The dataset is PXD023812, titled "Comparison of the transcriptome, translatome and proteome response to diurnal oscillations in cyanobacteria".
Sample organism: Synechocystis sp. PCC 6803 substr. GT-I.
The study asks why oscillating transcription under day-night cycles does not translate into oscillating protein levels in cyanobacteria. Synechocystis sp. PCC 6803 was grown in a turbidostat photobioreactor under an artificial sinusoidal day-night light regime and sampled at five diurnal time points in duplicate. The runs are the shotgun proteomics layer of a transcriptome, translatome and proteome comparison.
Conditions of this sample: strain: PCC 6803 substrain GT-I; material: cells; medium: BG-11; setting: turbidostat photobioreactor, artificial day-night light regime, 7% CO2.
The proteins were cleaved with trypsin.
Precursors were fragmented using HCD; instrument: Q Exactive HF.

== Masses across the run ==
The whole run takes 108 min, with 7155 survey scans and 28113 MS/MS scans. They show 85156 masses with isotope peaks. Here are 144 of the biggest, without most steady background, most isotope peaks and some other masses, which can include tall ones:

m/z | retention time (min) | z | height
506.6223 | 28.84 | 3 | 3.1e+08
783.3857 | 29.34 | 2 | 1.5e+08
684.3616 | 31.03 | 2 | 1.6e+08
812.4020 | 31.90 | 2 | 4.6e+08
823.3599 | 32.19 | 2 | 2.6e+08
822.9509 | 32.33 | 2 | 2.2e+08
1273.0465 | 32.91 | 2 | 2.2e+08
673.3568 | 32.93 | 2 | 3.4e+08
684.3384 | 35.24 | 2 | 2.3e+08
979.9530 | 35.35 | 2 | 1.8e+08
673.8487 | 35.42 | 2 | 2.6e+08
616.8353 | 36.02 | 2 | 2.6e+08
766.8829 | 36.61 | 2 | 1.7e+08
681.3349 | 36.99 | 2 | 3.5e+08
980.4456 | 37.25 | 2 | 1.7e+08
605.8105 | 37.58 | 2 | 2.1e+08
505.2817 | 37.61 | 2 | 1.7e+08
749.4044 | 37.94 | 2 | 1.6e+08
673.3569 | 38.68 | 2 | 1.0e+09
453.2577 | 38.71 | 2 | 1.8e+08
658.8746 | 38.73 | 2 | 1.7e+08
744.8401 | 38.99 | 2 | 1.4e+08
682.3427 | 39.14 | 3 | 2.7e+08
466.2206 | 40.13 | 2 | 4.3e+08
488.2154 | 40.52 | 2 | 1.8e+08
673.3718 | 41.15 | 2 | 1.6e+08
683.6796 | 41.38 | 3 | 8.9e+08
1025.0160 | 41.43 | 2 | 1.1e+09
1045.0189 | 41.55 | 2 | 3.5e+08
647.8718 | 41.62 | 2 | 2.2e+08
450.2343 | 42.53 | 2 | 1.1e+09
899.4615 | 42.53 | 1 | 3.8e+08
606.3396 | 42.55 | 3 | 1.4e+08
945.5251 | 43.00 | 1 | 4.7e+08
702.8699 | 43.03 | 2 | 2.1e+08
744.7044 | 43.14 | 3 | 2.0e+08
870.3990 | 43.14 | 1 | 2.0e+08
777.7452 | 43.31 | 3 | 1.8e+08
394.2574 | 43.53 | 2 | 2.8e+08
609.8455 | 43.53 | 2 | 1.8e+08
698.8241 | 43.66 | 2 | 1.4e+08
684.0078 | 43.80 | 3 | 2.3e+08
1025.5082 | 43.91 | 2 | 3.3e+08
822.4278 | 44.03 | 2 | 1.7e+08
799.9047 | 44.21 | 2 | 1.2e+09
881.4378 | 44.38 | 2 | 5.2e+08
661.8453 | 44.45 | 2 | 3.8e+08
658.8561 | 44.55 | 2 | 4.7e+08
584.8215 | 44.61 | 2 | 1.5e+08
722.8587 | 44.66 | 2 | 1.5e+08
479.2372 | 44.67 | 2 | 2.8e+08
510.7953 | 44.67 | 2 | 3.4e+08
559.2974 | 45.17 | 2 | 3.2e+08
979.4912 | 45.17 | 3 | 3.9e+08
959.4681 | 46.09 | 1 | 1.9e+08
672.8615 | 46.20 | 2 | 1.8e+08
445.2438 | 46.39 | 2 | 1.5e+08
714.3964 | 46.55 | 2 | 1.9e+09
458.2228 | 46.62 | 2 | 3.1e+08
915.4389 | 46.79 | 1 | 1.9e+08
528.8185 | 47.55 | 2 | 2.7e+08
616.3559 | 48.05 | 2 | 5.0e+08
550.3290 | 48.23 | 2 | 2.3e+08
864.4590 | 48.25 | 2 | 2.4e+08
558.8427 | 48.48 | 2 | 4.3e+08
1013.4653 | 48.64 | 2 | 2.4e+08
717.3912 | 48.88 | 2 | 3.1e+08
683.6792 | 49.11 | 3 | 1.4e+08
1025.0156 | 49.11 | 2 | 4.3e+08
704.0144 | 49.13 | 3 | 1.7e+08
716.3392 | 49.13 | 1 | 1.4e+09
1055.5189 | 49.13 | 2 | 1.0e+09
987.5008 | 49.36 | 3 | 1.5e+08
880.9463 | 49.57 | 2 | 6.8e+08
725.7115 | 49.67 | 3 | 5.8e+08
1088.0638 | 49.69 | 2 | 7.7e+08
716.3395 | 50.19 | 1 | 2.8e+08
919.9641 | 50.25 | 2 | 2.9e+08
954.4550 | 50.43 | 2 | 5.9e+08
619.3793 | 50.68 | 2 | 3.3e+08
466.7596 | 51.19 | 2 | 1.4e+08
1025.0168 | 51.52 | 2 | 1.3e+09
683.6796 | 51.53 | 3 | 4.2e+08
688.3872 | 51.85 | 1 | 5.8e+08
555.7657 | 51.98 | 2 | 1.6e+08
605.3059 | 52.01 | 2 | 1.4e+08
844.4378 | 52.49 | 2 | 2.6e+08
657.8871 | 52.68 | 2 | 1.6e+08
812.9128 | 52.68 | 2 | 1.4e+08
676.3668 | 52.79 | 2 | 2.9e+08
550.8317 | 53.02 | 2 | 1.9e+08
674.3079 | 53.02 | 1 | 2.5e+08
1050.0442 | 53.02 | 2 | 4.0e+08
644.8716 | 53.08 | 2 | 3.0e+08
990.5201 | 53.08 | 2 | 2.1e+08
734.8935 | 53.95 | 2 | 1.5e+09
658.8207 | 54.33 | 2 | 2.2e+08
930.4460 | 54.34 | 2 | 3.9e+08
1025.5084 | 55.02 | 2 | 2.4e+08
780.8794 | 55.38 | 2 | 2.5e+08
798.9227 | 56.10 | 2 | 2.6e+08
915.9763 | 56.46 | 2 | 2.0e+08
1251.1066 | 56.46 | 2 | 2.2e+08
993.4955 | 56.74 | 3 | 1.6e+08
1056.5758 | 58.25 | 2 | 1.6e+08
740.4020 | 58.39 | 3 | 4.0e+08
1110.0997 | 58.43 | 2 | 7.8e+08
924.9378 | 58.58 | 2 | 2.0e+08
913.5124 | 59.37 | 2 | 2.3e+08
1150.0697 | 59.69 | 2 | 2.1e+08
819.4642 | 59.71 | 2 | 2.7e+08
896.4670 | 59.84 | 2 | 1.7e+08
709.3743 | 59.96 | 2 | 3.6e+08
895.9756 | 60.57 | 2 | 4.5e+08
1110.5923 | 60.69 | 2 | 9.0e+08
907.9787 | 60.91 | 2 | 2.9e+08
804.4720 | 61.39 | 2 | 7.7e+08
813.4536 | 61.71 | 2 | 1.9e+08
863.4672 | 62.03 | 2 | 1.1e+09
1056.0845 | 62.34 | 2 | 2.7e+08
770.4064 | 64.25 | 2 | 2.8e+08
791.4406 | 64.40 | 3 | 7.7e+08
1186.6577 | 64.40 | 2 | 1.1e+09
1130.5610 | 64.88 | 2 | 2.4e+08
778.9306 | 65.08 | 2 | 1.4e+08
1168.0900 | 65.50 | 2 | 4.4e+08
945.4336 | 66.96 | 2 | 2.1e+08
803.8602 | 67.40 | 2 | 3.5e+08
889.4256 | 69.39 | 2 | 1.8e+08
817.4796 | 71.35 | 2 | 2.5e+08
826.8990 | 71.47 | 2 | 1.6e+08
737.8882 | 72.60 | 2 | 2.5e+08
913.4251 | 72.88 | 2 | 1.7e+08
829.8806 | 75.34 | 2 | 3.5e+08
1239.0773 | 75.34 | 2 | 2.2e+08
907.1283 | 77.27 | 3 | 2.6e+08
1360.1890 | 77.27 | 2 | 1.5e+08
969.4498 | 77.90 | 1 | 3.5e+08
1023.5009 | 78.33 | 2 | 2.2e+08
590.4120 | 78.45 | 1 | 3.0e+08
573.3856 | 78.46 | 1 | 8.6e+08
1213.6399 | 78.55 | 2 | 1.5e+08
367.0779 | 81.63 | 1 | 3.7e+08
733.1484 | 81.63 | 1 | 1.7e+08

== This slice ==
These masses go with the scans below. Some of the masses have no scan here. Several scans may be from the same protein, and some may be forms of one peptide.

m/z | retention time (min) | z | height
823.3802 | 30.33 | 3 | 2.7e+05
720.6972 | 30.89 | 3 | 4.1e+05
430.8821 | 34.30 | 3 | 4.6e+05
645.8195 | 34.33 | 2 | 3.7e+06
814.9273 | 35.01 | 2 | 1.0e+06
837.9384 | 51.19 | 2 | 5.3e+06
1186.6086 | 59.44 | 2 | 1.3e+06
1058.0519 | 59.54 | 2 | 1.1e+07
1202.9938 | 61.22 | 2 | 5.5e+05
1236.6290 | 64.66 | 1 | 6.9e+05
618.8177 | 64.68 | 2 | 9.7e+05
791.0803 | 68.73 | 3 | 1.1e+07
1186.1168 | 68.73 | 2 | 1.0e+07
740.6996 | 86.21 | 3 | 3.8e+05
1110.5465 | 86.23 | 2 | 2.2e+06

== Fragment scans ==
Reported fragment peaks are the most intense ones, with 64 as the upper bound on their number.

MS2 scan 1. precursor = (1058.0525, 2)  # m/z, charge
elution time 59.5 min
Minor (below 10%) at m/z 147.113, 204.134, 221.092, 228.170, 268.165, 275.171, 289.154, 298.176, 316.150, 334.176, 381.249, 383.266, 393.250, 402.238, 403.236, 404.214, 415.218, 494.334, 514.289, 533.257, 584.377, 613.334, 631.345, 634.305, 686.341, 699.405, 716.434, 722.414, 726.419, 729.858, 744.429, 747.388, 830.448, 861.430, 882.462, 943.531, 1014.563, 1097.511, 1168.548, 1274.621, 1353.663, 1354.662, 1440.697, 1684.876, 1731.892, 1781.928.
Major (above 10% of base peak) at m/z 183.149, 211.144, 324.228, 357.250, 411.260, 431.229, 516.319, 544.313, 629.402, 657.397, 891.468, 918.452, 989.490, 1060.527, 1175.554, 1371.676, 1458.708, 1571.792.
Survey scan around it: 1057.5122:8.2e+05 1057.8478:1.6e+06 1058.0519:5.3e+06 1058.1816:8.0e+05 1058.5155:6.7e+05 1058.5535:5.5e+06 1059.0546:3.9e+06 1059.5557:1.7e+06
Peak identities:
  147.113 y1 +K
  204.134 y2 +G
  275.171 y3 +A
  404.214 y4 +E
  533.257 y5 +E
  634.305 y6 +T
  747.388 y7 +L
  861.430 y8 +N
  918.452 y9 +G
  989.490 y10 +A
  1060.527 y11 +A
  1175.554 y12 +D
  1274.621 y13 +V
  1371.676 y14 +P
  686.341 y14^2
  1458.708 y15 +S
  729.858 y15^2
  1571.792 y16 +L
  1684.876 y17 +I
  1781.928 y18 +P
  891.468 y18^2
  221.092 b2 +YG
  334.176 b3 +L
  431.229 b4 +P
  544.313 b5 +I
  657.397 b6 +L
  744.429 b7 +S
  1353.663 y14-H2O
  1440.697 y15-H2O
  882.462 y18-H2O^2
  726.419 b7-H2O
  403.236 a4
  516.319 a5
  629.402 a6
  716.434 a7
  183.149 int(LP-CO)
  211.144 int(LP)
  268.165 int(GLP)
  298.176 int(LSP)
  324.228 int(LPI)
  381.249 int(GLPI)
  411.260 int(PILS)
  1354.662 y14-H2O M+1
First choice: YGLPILSPVDAAGNLTEEAGK (near certain, 99%)
Protein: Isoleucine--tRNA ligase (ileS, P73505)

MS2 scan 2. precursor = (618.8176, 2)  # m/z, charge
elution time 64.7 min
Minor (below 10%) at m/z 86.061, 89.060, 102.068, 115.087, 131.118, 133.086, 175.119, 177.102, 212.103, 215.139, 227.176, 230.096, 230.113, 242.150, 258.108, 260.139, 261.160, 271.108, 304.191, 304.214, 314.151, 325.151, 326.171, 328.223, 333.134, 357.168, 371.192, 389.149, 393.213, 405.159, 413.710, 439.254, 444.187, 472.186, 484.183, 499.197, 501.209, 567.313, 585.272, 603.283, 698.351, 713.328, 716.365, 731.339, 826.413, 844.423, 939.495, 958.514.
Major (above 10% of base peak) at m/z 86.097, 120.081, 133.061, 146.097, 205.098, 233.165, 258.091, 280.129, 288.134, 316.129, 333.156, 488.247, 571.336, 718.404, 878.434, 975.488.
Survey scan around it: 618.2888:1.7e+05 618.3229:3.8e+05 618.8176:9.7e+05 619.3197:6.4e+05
Peak identities:
  133.061 y2 +GG
  280.129 y3 +F
  393.213 y4 +L
  242.150 b2 +LQ
  371.192 b3 +E
  731.339 b6 +MQT
  844.423 b7 +L
  713.328 b6-H2O
  826.413 b7-H2O
  939.495 b8-H2O
  328.223 int(TLL)
  389.149 int(QEM)
  86.097 imm. L/I
  120.081 imm. F
First choice: LQEMQTLLFGG (near certain, 98%)
Protein: Slr1301 protein (slr1301, P72839)

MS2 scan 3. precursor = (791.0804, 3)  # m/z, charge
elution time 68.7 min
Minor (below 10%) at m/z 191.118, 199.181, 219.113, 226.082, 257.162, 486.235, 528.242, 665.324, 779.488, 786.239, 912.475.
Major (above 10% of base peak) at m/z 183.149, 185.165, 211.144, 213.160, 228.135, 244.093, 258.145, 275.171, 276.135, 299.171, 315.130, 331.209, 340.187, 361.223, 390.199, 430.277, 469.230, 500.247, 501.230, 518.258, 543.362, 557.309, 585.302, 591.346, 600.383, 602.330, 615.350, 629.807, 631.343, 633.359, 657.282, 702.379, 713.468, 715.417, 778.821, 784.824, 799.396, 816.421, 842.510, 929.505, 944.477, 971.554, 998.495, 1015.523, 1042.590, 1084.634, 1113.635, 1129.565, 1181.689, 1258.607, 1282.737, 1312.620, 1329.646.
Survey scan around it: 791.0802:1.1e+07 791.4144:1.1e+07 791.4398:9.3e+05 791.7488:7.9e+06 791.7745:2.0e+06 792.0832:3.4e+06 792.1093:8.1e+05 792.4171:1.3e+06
Peak identities:
  275.171 y2 +QK
  390.199 y3 +D
  518.258 y4 +Q
  631.343 y5 +L
  702.379 y6 +A
  816.421 y7 +N
  929.505 y8 +I
  1042.590 y9 +I
  1113.635 y10 +A
  219.113 b2 +FA
  276.135 b3 +G
  602.330 b6 +LNV
  715.417 b7 +L
  944.477 b9 +ND
  1015.523 b10 +A
  1129.565 b11 +N
  1258.607 b12 +E
  1329.646 b13 +A
  257.162 y2-H2O
  258.145 y2-NH3
  500.247 y4-H2O
  501.230 y4-NH3
  799.396 y7-NH3
  912.475 y8-NH3
  486.235 b5-NH3
  585.302 b6-NH3
  998.495 b10-NH3
  1312.620 b13-NH3
  191.118 a2
  226.082 int(NE-H2O)
  228.135 int(LN)
  244.093 int(NE)
  299.171 int(INA)
  315.130 int(ANE)
First choice: FAGLNVLNDANEAIINALQDQK (near certain, 99%)
Protein: Isoleucine--tRNA ligase (ileS, P73505)
Probable second peptide in the scan: LVTYGVVSGDVTPIEEIGLVGVR/3 at m/z 791.44, with b2 213.160, y3 331.209, y4 430.277, y5 543.362, y6 600.383, b6 633.359, y7 713.468, y8 842.510, y9 971.554, y10 1084.634, y11 1181.689, y12 1282.737

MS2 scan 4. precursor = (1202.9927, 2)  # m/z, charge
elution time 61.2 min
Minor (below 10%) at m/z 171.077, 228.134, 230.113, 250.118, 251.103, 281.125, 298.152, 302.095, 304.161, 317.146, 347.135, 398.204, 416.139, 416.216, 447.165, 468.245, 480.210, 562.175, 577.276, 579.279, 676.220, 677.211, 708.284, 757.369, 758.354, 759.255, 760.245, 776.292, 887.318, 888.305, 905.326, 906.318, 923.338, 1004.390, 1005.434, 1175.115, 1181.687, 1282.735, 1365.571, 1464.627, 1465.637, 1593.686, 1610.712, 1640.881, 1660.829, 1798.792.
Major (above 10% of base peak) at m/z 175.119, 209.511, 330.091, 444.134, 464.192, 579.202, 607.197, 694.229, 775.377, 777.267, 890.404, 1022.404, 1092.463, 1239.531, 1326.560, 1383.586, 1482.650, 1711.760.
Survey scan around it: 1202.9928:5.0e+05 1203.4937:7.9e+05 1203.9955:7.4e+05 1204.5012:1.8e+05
Peak identities:
  175.119 y1 +R
  304.161 y2 +E
  464.192 y3 +C[+57.0215]
  577.276 y4 +I
  775.377 y6 +PT
  890.404 y7 +D
  1005.434 y8 +D
  1092.463 y9 +S
  1239.531 y10 +F
  1326.560 y11 +S
  1383.586 y12 +G
  1482.650 y13 +V
  1610.712 y14 +Q
  1711.760 y15 +T
  1798.792 y16 +S
  330.091 b2 +C[+39.9949]W
  444.134 b3 +N
  607.197 b4 +Y
  694.229 b5 +S
  923.338 b7 +TQ
  1022.404 b8 +V
  447.165 y3-NH3
  757.369 y6-H2O
  758.354 y6-NH3
  1365.571 y12-H2O
  1465.637 y13-NH3
  1593.686 y14-NH3
  676.220 b5-H2O
  777.267 b6-H2O
  905.326 b7-H2O
  1004.390 b8-H2O
  302.095 a2
  416.139 a3
  579.202 a4
  228.134 int(QV)
  230.113 int(TQ)
  251.103 int(YS)
  317.146 int(STQ)
  416.216 int(STQV)
  480.210 int(YSTQ)
First choice: C[+39.9949]WNYSTQVGSFSDDPTIC[+57.0215]ER (likely, 75%)
Protein: Isoleucine--tRNA ligase (ileS, P73505), if the peptide is right

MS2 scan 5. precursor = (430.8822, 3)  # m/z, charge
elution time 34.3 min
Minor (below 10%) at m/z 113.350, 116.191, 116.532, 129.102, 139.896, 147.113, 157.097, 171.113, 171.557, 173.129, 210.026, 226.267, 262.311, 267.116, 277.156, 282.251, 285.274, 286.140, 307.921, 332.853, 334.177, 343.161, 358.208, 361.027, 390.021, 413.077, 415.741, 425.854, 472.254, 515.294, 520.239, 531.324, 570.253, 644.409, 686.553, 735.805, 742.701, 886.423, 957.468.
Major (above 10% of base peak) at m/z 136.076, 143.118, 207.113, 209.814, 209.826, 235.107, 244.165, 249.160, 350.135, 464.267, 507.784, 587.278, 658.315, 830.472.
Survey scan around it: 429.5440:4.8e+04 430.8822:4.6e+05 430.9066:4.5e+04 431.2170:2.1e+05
Peak identities:
  147.113 y1 +K
  244.165 y2 +P
  358.208 y3 +N
  472.254 y4 +N
  587.278 y5 +D
  658.315 y6 +A
  886.423 y8 +DL
  957.468 y9 +A
  171.113 b2 +GI
  334.177 b3 +Y
  520.239 b5 +AD
  129.102 y1-H2O
  570.253 y5-NH3
  143.118 a2
  207.113 int(YA-CO)
  235.107 int(YA)
  249.160 int(IY-CO)
  277.156 int(IY)
  350.135 int(YAD)
  136.076 imm. Y
First choice: GIYADLADNNPK (near certain, 99%)
Protein: Isoleucine--tRNA ligase (ileS, P73505)

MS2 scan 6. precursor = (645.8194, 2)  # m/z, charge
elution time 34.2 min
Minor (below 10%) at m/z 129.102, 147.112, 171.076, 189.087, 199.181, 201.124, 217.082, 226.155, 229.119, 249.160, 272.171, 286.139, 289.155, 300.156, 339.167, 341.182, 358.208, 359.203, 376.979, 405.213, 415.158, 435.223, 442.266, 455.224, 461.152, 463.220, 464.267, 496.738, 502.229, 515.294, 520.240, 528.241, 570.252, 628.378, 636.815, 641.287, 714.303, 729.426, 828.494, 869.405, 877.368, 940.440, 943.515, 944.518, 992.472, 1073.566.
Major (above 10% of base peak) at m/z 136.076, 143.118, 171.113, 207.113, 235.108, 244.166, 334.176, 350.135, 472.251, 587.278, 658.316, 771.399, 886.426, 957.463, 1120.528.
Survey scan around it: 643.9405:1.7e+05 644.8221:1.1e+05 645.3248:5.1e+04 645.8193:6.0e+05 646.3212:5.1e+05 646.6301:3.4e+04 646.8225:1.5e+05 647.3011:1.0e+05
The same neutral mass as scan 5, in a different charge state and at about the same time. The peaks in common include scan 5's y1, y2, y3, y4, y5, y6, y8 and y9.
Peak identities:
  147.112 y1 +K
  244.166 y2 +P
  358.208 y3 +N
  472.251 y4 +N
  587.278 y5 +D
  658.316 y6 +A
  771.399 y7 +L
  886.426 y8 +D
  957.463 y9 +A
  1120.528 y10 +Y
  171.113 b2 +GI
  334.176 b3 +Y
  405.213 b4 +A
  520.240 b5 +D
  129.102 y1-H2O
  226.155 y2-H2O
  341.182 y3-NH3
  455.224 y4-NH3
  570.252 y5-NH3
  641.287 y6-NH3
  869.405 y8-NH3
  940.440 y9-NH3
  502.229 b5-H2O
  143.118 a2
  636.815 p-H2O^2
  201.124 int(DL-CO)
  207.113 int(YA-CO)
  229.119 int(DL)
  235.108 int(YA)
  300.156 int(ADL)
  350.135 int(YAD)
  415.158 int(ADNN)
  463.220 int(IYAD)
  136.076 imm. Y
First choice: GIYADLADNNPK (near certain, 99%)
Protein: Isoleucine--tRNA ligase (ileS, P73505)

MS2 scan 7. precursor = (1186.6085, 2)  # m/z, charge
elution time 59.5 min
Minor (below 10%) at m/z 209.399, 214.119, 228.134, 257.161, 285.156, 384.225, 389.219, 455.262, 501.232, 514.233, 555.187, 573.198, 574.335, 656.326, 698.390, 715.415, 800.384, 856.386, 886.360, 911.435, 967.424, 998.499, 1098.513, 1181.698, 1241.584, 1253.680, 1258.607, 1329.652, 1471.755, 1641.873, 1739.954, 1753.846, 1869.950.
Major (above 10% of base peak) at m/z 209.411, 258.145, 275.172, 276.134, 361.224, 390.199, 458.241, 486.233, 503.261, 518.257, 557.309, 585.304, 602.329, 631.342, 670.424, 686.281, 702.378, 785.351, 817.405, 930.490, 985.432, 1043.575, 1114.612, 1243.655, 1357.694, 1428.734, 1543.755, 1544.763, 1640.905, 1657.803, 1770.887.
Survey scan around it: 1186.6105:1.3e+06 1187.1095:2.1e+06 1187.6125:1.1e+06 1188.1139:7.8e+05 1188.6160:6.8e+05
Compared with scan 3, this peptide measures about 0.98 Da heavier. The peaks in common include scan 3's b7, b12, b13, y2, y3, y4, y5 and y6. Moved by the same mass: scan 3's y7 to 817.405, y8 to 930.490, y9 to 1043.575, y10 to 1114.612.
Peak identities:
  275.172 y2 +QK
  390.199 y3 +D
  518.257 y4 +Q
  631.342 y5 +L
  702.378 y6 +A
  817.405 y7 +N[+0.9840]
  930.490 y8 +I
  1043.575 y9 +I
  1114.612 y10 +A
  1243.655 y11 +E
  1357.694 y12 +N
  1428.734 y13 +A
  1543.755 y14 +D
  1657.803 y15 +N
  1770.887 y16 +L
  1869.950 y17 +V
  276.134 b3 +FAG
  389.219 b4 +L
  503.261 b5 +N
  602.329 b6 +V
  715.415 b7 +L
  1258.607 b12
  1329.652 b13 +A
  257.161 y2-H2O
  258.145 y2-NH3
  501.232 y4-NH3
  800.384 y7-NH3
  1753.846 y16-NH3
  486.233 b5-NH3
  585.304 b6-NH3
  698.390 b7-NH3
  998.499 b10-NH3
  1241.584 b12-NH3
  361.224 a4
  574.335 a6
  214.119 int(NV)
  228.134 int(LN)
  285.156 int(GLN)
  384.225 int(GLNV)
  1544.763 y14 M+1
First choice: FAGLNVLNDANEAIIN[+0.9840]ALQDQK (near certain, 99%)
Protein: Isoleucine--tRNA ligase (ileS, P73505)

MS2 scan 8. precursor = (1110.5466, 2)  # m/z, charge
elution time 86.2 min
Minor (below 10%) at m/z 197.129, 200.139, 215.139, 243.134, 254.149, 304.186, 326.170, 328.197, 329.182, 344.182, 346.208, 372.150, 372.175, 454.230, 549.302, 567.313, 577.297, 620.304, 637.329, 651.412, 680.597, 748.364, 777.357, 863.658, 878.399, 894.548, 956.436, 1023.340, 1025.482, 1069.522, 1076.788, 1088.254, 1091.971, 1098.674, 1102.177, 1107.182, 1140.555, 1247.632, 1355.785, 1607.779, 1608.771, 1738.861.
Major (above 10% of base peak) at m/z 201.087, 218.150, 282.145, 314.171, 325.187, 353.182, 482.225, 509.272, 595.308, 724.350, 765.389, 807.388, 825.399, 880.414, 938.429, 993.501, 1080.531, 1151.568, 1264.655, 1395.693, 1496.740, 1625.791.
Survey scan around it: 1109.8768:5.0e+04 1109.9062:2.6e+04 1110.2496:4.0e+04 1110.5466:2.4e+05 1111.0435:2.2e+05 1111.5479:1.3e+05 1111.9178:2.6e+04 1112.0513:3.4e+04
Peak identities:
  218.150 y2 +AK
  346.208 y3 +Q
  509.272 y4 +Y
  637.329 y5 +Q
  765.389 y6 +Q
  880.414 y7 +D
  993.501 y8 +L
  1080.531 y9 +S
  1151.568 y10 +A
  1264.655 y11 +I
  1395.693 y12 +M
  1496.740 y13 +T
  1625.791 y14 +E
  1738.861 y15 +I
  282.145 b3 +[-17.0265]-QGL
  353.182 b4 +A
  482.225 b5 +E
  595.308 b6 +I
  724.350 b7 +E
  825.399 b8 +T
  956.436 b9 +M
  1069.522 b10 +I
  1140.555 b11 +A
  200.139 y2-H2O
  328.197 y3-H2O
  329.182 y3-NH3
  620.304 y5-NH3
  748.364 y6-NH3
  1247.632 y11-NH3
  1607.779 y14-H2O
  577.297 b6-H2O
  807.388 b8-H2O
  938.429 b9-H2O
  254.149 a3
  325.187 a4
  454.230 a5
  567.313 a6
  201.087 int(AE)
  215.139 int(EI-CO)
  243.134 int(EI)
  314.171 int(LAE)
  326.170 int(IET-H2O)
  344.182 int(IET)
  372.150 int(DQQ)
  372.175 int(EIE)
First choice: [-17.0265]-QGLAEIETMIASLDQQYQAK (near certain, 99%)
Protein: Slr1301 protein (slr1301, P72839)

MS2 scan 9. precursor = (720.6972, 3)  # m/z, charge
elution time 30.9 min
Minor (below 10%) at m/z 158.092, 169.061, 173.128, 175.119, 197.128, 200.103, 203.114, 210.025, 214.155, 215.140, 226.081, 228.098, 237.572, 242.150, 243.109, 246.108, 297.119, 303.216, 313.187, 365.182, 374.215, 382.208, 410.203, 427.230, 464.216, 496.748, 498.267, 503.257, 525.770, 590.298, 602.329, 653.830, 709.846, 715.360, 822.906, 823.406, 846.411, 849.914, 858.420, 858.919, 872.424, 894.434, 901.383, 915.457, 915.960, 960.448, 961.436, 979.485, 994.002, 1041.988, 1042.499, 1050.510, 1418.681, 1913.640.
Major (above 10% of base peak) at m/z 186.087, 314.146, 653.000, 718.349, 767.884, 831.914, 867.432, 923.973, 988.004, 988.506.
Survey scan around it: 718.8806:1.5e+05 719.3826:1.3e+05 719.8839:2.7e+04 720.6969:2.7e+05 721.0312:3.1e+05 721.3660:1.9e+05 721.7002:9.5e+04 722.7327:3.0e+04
Peak identities:
  175.119 y1 +R
  374.215 y3 +QA
  503.257 y4 +E
  602.329 y5 +V
  894.434 y7 +YE
  525.770 y8^2 +R
  653.830 y10^2 +QQ
  718.349 y11^2 +E
  767.884 y12^2 +V
  831.914 y13^2 +Q
  867.432 y14^2 +A
  923.973 y15^2 +L
  988.004 y16^2 +Q
  186.087 b2 +AN
  314.146 b3 +Q
  427.230 b4 +L
  498.267 b5 +A
  715.360 b12^2
  822.906 y13-H2O^2
  823.406 y13-NH3^2
  858.420 y14-H2O^2
  858.919 y14-NH3^2
  915.457 y15-NH3^2
  979.485 y16-NH3^2
  169.061 b2-NH3
  297.119 b3-NH3
  410.203 b4-NH3
  158.092 a2
  200.103 int(AQ)
  214.155 int(QL-CO)
  242.150 int(QL)
  243.109 int(NQ)
  313.187 int(QLA)
  988.506 y16^2 M+1
First choice: ANQLAQVEQQRYEVEQAR (near certain, 99%)
Protein: Slr1301 protein (slr1301, P72839)

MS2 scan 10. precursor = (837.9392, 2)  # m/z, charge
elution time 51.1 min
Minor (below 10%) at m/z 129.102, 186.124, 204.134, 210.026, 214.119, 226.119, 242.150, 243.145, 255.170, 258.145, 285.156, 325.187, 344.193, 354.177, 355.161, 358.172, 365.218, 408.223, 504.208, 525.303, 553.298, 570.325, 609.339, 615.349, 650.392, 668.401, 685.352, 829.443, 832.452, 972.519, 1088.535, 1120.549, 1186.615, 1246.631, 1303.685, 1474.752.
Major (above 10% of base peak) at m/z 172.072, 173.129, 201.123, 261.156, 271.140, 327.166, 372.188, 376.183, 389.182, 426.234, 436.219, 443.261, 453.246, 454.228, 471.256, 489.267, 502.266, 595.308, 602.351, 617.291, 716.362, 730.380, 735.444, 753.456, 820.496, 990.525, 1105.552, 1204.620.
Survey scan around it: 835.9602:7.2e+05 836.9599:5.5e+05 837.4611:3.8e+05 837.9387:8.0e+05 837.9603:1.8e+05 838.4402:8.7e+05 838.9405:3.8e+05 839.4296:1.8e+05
Peak identities:
  204.134 y2 +GK
  261.156 y3 +G
  376.183 y4 +N[+0.9840]
  489.267 y5 +I
  602.351 y6 +I
  990.525 y9 +PYQ
  1105.552 y10 +D
  1204.620 y11 +V
  1303.685 y12 +V
  1474.752 y14 +GN
  201.123 b2 +SL
  258.145 b3 +G
  372.188 b4 +N
  471.256 b5 +V
  570.325 b6 +V
  685.352 b7 +D
  1186.615 b11
  129.102 y1-H2O
  186.124 y2-H2O
  243.145 y3-H2O
  358.172 y4-H2O
  1088.535 y10-NH3
  354.177 b4-H2O
  355.161 b4-NH3
  453.246 b5-H2O
  454.228 b5-NH3
  553.298 b6-NH3
  173.129 a2
  344.193 a4
  443.261 a5
  172.072 int(GN)
  214.119 int(NV)
  242.150 int(QI)
  271.140 int(GNV)
  285.156 int(LGN)
  389.182 int(PYQ)
  502.266 int(PYQI)
  504.208 int(DPYQ)
  615.349 int(PYQII)
  730.380 int(PYQIIN[+0.9840])
First choice: SLGNVVDPYQIIN[+0.9840]GGK (near certain, 99%)
Protein: Isoleucine--tRNA ligase (ileS, P73505)

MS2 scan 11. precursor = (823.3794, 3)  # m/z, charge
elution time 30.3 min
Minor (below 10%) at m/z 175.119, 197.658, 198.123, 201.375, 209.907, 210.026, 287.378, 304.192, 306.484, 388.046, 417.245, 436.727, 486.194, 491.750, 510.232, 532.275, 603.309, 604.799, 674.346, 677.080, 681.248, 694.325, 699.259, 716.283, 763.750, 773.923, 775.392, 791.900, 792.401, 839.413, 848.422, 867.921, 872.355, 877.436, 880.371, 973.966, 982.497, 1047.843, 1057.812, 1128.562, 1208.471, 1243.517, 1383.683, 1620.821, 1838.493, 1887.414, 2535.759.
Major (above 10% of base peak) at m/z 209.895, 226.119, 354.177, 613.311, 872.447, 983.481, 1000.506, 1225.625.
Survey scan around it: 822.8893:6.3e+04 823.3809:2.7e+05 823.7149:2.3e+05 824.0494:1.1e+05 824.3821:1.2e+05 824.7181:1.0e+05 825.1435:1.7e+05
Peak identities:
  175.119 y1 +R
  417.245 y3 +LE
  532.275 y4 +D
  603.309 y5 +A
  674.346 y6 +A
  775.392 y7 +T
  872.447 y8 +P
  436.727 y8^2
  1000.506 y9 +Q
  1128.562 y10 +Q
  1225.625 y11 +P
  613.311 y11^2
  1383.683 y13 +GT
  848.422 y16^2 +PSQ
  486.194 b5
  716.283 b7 +TE
  1243.517 b13
  982.497 y9-H2O
  983.481 y9-NH3
  491.750 y9-H2O^2
  604.799 y11-NH3^2
  839.413 y16-H2O^2
  867.921 y17-H2O^2
  699.259 b7-NH3
  198.123 int(PQ-CO)
  226.119 int(PQ)
  354.177 int(PQQ)
First choice: GN[+0.9840]ANQTEGPSQGTPQQPTAADLER (toss-up, 50%); or GNAN[+0.9840]QTEGPSQGTPQQPTAADLER (long shot, 35%); or GNANQ[+0.9840]TEGPSQGTPQQPTAADLER (long shot, 10%)
Localization is not certain.
Protein: Sll0931 protein (sll0931, P72868)

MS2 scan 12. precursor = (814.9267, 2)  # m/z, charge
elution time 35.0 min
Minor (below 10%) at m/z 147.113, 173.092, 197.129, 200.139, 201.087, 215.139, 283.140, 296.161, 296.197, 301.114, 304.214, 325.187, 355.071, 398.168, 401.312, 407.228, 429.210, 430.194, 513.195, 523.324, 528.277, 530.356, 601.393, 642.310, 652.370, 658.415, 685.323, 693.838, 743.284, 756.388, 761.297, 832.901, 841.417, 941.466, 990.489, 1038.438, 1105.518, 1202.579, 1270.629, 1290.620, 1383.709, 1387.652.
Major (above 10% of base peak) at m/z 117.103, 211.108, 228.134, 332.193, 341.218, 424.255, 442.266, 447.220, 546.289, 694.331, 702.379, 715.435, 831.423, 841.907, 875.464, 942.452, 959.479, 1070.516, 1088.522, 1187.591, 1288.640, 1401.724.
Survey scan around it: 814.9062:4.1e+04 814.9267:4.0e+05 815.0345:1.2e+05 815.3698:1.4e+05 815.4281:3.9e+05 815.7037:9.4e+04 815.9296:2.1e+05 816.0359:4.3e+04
Peak identities:
  147.113 y1 +K
  332.193 y3 +GQ
  447.220 y4 +N[+0.9840]
  546.289 y5 +V
  702.379 y7 +GV
  831.423 y8 +E
  959.479 y9 +Q
  1088.522 y10 +E
  1187.591 y11 +V
  1288.640 y12 +T
  1401.724 y13 +L
  228.134 b2 +VQ
  341.218 b3 +L
  442.266 b4 +T
  429.210 y4-H2O
  430.194 y4-NH3
  941.466 y9-H2O
  942.452 y9-NH3
  1070.516 y10-H2O
  1270.629 y12-H2O
  1383.709 y13-H2O
  756.388 y14-H2O^2
  211.108 b2-NH3
  424.255 b4-H2O
  523.324 b5-H2O
  652.370 b6-H2O
  200.139 a2
  197.129 int(LT-H2O)
  215.139 int(LT)
  301.114 int(N[+0.9840]GQ)
First choice: VQLTVEQEGVVN[+0.9840]GQK (near certain, 99%)
Protein: Slr1301 protein (slr1301, P72839)

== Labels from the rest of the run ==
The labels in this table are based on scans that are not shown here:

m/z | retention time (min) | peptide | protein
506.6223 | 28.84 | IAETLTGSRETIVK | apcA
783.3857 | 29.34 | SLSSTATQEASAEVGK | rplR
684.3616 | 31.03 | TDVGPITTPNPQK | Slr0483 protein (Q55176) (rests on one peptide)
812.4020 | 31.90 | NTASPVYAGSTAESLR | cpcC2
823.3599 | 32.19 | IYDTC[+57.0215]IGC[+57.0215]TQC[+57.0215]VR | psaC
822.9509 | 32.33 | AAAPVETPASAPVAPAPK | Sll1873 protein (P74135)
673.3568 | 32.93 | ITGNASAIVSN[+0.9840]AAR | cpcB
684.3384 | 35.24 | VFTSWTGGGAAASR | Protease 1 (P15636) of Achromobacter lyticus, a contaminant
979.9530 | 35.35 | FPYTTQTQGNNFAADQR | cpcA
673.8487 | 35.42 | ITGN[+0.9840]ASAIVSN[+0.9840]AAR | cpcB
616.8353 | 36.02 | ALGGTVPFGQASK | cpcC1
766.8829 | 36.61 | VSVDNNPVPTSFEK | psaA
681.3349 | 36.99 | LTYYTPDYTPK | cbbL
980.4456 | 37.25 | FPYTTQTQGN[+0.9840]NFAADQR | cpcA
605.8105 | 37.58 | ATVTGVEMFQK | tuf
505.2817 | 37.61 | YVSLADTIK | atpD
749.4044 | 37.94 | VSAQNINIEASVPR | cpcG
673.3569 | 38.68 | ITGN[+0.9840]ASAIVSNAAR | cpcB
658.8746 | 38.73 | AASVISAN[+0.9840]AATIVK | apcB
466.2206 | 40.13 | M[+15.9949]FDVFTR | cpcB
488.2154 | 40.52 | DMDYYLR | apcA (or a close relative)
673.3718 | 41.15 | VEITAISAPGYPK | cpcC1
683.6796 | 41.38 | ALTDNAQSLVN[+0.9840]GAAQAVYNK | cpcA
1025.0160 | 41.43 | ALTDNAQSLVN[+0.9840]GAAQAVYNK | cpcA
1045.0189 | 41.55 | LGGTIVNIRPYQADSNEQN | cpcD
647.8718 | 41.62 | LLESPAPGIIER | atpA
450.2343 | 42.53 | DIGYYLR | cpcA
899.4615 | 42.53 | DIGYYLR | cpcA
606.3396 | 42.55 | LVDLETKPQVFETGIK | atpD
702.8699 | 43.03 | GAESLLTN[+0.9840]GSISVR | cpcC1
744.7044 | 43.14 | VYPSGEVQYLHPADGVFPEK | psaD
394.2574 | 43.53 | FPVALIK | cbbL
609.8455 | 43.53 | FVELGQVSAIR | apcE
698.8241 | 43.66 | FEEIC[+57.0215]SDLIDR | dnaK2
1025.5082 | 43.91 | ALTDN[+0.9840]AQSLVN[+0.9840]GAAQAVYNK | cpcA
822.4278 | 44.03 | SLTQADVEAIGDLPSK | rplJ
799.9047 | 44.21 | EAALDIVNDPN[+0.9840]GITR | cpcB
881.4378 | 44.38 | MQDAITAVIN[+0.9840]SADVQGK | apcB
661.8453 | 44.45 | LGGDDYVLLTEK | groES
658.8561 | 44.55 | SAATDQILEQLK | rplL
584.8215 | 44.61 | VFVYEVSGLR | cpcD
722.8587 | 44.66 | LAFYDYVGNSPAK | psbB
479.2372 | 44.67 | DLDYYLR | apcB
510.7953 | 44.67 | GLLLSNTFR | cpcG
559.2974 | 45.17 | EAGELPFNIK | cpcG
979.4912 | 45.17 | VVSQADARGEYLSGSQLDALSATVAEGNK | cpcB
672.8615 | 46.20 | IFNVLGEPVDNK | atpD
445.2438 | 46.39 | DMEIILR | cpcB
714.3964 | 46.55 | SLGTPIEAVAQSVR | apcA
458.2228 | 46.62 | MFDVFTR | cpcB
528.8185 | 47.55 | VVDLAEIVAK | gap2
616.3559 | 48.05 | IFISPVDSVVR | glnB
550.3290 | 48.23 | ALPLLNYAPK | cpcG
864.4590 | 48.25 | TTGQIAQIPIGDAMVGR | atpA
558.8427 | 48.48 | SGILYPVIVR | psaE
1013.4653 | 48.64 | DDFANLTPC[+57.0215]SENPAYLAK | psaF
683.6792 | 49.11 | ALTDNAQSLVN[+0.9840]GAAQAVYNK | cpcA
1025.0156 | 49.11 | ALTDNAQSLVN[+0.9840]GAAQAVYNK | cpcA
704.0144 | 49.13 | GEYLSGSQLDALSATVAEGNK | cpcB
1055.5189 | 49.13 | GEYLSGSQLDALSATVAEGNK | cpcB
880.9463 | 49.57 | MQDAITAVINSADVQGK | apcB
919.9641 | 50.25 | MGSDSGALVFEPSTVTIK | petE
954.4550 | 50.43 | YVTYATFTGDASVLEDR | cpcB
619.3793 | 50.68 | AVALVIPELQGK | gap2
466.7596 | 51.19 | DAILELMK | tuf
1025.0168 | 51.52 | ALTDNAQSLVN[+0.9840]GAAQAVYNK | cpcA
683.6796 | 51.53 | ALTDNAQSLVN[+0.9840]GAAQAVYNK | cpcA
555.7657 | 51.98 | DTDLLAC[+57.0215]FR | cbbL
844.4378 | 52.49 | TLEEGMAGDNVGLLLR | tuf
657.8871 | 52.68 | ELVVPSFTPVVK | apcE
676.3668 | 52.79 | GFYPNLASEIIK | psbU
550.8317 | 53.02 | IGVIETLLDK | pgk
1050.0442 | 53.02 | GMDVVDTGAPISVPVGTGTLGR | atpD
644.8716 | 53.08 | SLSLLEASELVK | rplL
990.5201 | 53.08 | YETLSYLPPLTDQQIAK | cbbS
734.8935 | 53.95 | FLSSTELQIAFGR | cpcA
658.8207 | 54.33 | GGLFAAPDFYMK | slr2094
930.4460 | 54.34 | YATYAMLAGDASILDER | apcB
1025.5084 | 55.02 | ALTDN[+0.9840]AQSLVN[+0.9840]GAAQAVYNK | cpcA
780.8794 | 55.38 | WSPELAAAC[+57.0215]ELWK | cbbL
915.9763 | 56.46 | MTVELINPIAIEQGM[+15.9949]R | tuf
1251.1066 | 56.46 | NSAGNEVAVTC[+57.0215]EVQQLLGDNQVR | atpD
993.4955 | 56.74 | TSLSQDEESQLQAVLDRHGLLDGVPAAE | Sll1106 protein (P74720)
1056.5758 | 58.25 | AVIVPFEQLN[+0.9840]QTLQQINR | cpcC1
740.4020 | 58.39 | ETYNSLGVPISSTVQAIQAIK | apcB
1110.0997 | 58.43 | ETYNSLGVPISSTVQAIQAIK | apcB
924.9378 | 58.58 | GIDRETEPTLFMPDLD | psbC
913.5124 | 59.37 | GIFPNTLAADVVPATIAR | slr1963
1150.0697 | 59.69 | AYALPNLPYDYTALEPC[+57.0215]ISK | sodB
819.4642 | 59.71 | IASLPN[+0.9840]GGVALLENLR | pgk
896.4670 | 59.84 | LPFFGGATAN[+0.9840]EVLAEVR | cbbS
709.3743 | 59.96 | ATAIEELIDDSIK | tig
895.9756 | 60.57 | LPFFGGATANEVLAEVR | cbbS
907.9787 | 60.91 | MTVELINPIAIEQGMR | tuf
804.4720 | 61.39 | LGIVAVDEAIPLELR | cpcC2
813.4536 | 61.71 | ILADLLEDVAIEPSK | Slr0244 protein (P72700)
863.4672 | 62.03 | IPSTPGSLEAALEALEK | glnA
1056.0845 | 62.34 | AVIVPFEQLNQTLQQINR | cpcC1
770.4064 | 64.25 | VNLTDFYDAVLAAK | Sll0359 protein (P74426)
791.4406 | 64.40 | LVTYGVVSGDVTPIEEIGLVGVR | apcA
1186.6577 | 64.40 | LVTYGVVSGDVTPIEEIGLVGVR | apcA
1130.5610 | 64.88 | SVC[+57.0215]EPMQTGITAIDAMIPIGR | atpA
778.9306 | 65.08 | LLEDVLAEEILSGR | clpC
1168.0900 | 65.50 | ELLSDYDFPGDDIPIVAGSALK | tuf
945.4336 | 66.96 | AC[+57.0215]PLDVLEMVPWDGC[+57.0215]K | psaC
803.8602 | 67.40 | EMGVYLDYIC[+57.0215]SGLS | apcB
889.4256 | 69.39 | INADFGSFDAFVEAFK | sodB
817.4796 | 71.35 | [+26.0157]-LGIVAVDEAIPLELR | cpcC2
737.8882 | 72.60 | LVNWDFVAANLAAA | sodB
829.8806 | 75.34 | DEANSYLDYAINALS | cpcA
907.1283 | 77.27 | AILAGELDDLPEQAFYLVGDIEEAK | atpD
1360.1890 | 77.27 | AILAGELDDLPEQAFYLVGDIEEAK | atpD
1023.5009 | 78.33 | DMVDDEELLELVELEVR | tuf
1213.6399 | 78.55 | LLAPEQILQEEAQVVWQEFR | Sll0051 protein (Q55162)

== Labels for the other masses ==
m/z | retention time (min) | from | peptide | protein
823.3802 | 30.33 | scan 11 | GN[+0.9840]ANQTEGPSQGTPQQPTAADLER (site uncertain) | Sll0931 protein (P72868)
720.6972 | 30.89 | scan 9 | ANQLAQVEQQRYEVEQAR | Slr1301 protein (P72839)
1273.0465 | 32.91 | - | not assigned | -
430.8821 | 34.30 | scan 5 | GIYADLADNNPK | ileS
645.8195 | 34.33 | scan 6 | GIYADLADNNPK | ileS
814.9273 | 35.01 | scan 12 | VQLTVEQEGVVN[+0.9840]GQK | Slr1301 protein (P72839)
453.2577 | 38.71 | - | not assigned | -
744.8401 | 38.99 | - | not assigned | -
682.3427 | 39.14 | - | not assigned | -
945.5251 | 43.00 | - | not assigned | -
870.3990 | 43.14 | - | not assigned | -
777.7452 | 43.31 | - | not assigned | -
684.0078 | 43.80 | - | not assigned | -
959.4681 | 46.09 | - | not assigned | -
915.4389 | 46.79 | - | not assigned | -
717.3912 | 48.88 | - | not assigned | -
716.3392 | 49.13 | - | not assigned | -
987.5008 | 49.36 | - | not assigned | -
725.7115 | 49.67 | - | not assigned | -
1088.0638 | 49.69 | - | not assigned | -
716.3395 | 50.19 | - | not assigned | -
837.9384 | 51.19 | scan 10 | SLGNVVDPYQIIN[+0.9840]GGK | ileS
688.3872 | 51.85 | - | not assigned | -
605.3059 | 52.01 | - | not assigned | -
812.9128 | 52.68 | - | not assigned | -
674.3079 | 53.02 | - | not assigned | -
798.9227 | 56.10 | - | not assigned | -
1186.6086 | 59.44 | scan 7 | FAGLNVLNDANEAIIN[+0.9840]ALQDQK | ileS
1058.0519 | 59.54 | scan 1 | YGLPILSPVDAAGNLTEEAGK | ileS
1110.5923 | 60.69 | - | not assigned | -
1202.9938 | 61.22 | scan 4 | C[+39.9949]WNYSTQVGSFSDDPTIC[+57.0215]ER (uncertain) | ileS, if the peptide is right
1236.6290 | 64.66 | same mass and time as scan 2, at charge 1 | LQEMQTLLFGG | Slr1301 protein (P72839)
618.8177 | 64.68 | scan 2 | LQEMQTLLFGG | Slr1301 protein (P72839)
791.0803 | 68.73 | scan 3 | FAGLNVLNDANEAIINALQDQK | ileS
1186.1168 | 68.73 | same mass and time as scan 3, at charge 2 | FAGLNVLNDANEAIINALQDQK | ileS
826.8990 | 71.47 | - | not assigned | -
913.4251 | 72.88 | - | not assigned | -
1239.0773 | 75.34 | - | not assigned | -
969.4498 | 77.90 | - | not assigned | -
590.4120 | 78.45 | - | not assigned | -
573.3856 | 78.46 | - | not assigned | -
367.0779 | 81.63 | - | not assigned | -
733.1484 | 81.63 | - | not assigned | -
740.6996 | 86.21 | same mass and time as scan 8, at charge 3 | [-17.0265]-QGLAEIETMIASLDQQYQAK | Slr1301 protein (P72839)
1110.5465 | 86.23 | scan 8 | [-17.0265]-QGLAEIETMIASLDQQYQAK | Slr1301 protein (P72839)

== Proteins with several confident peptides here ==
- Scans 1, 3, 5, 6, 7 and 10: 4 peptides of Isoleucine--tRNA ligase (ileS, P73505). These scans cover residues 39-50, 357-399 and 615-630 of its 988 residues. Scan 4 may belong here too.
- Scans 2, 8, 9 and 12: 4 peptides of Slr1301 protein (slr1301, P72839). These scans cover residues 131-148, 261-275, 460-479 and 525-535 of its 535 residues.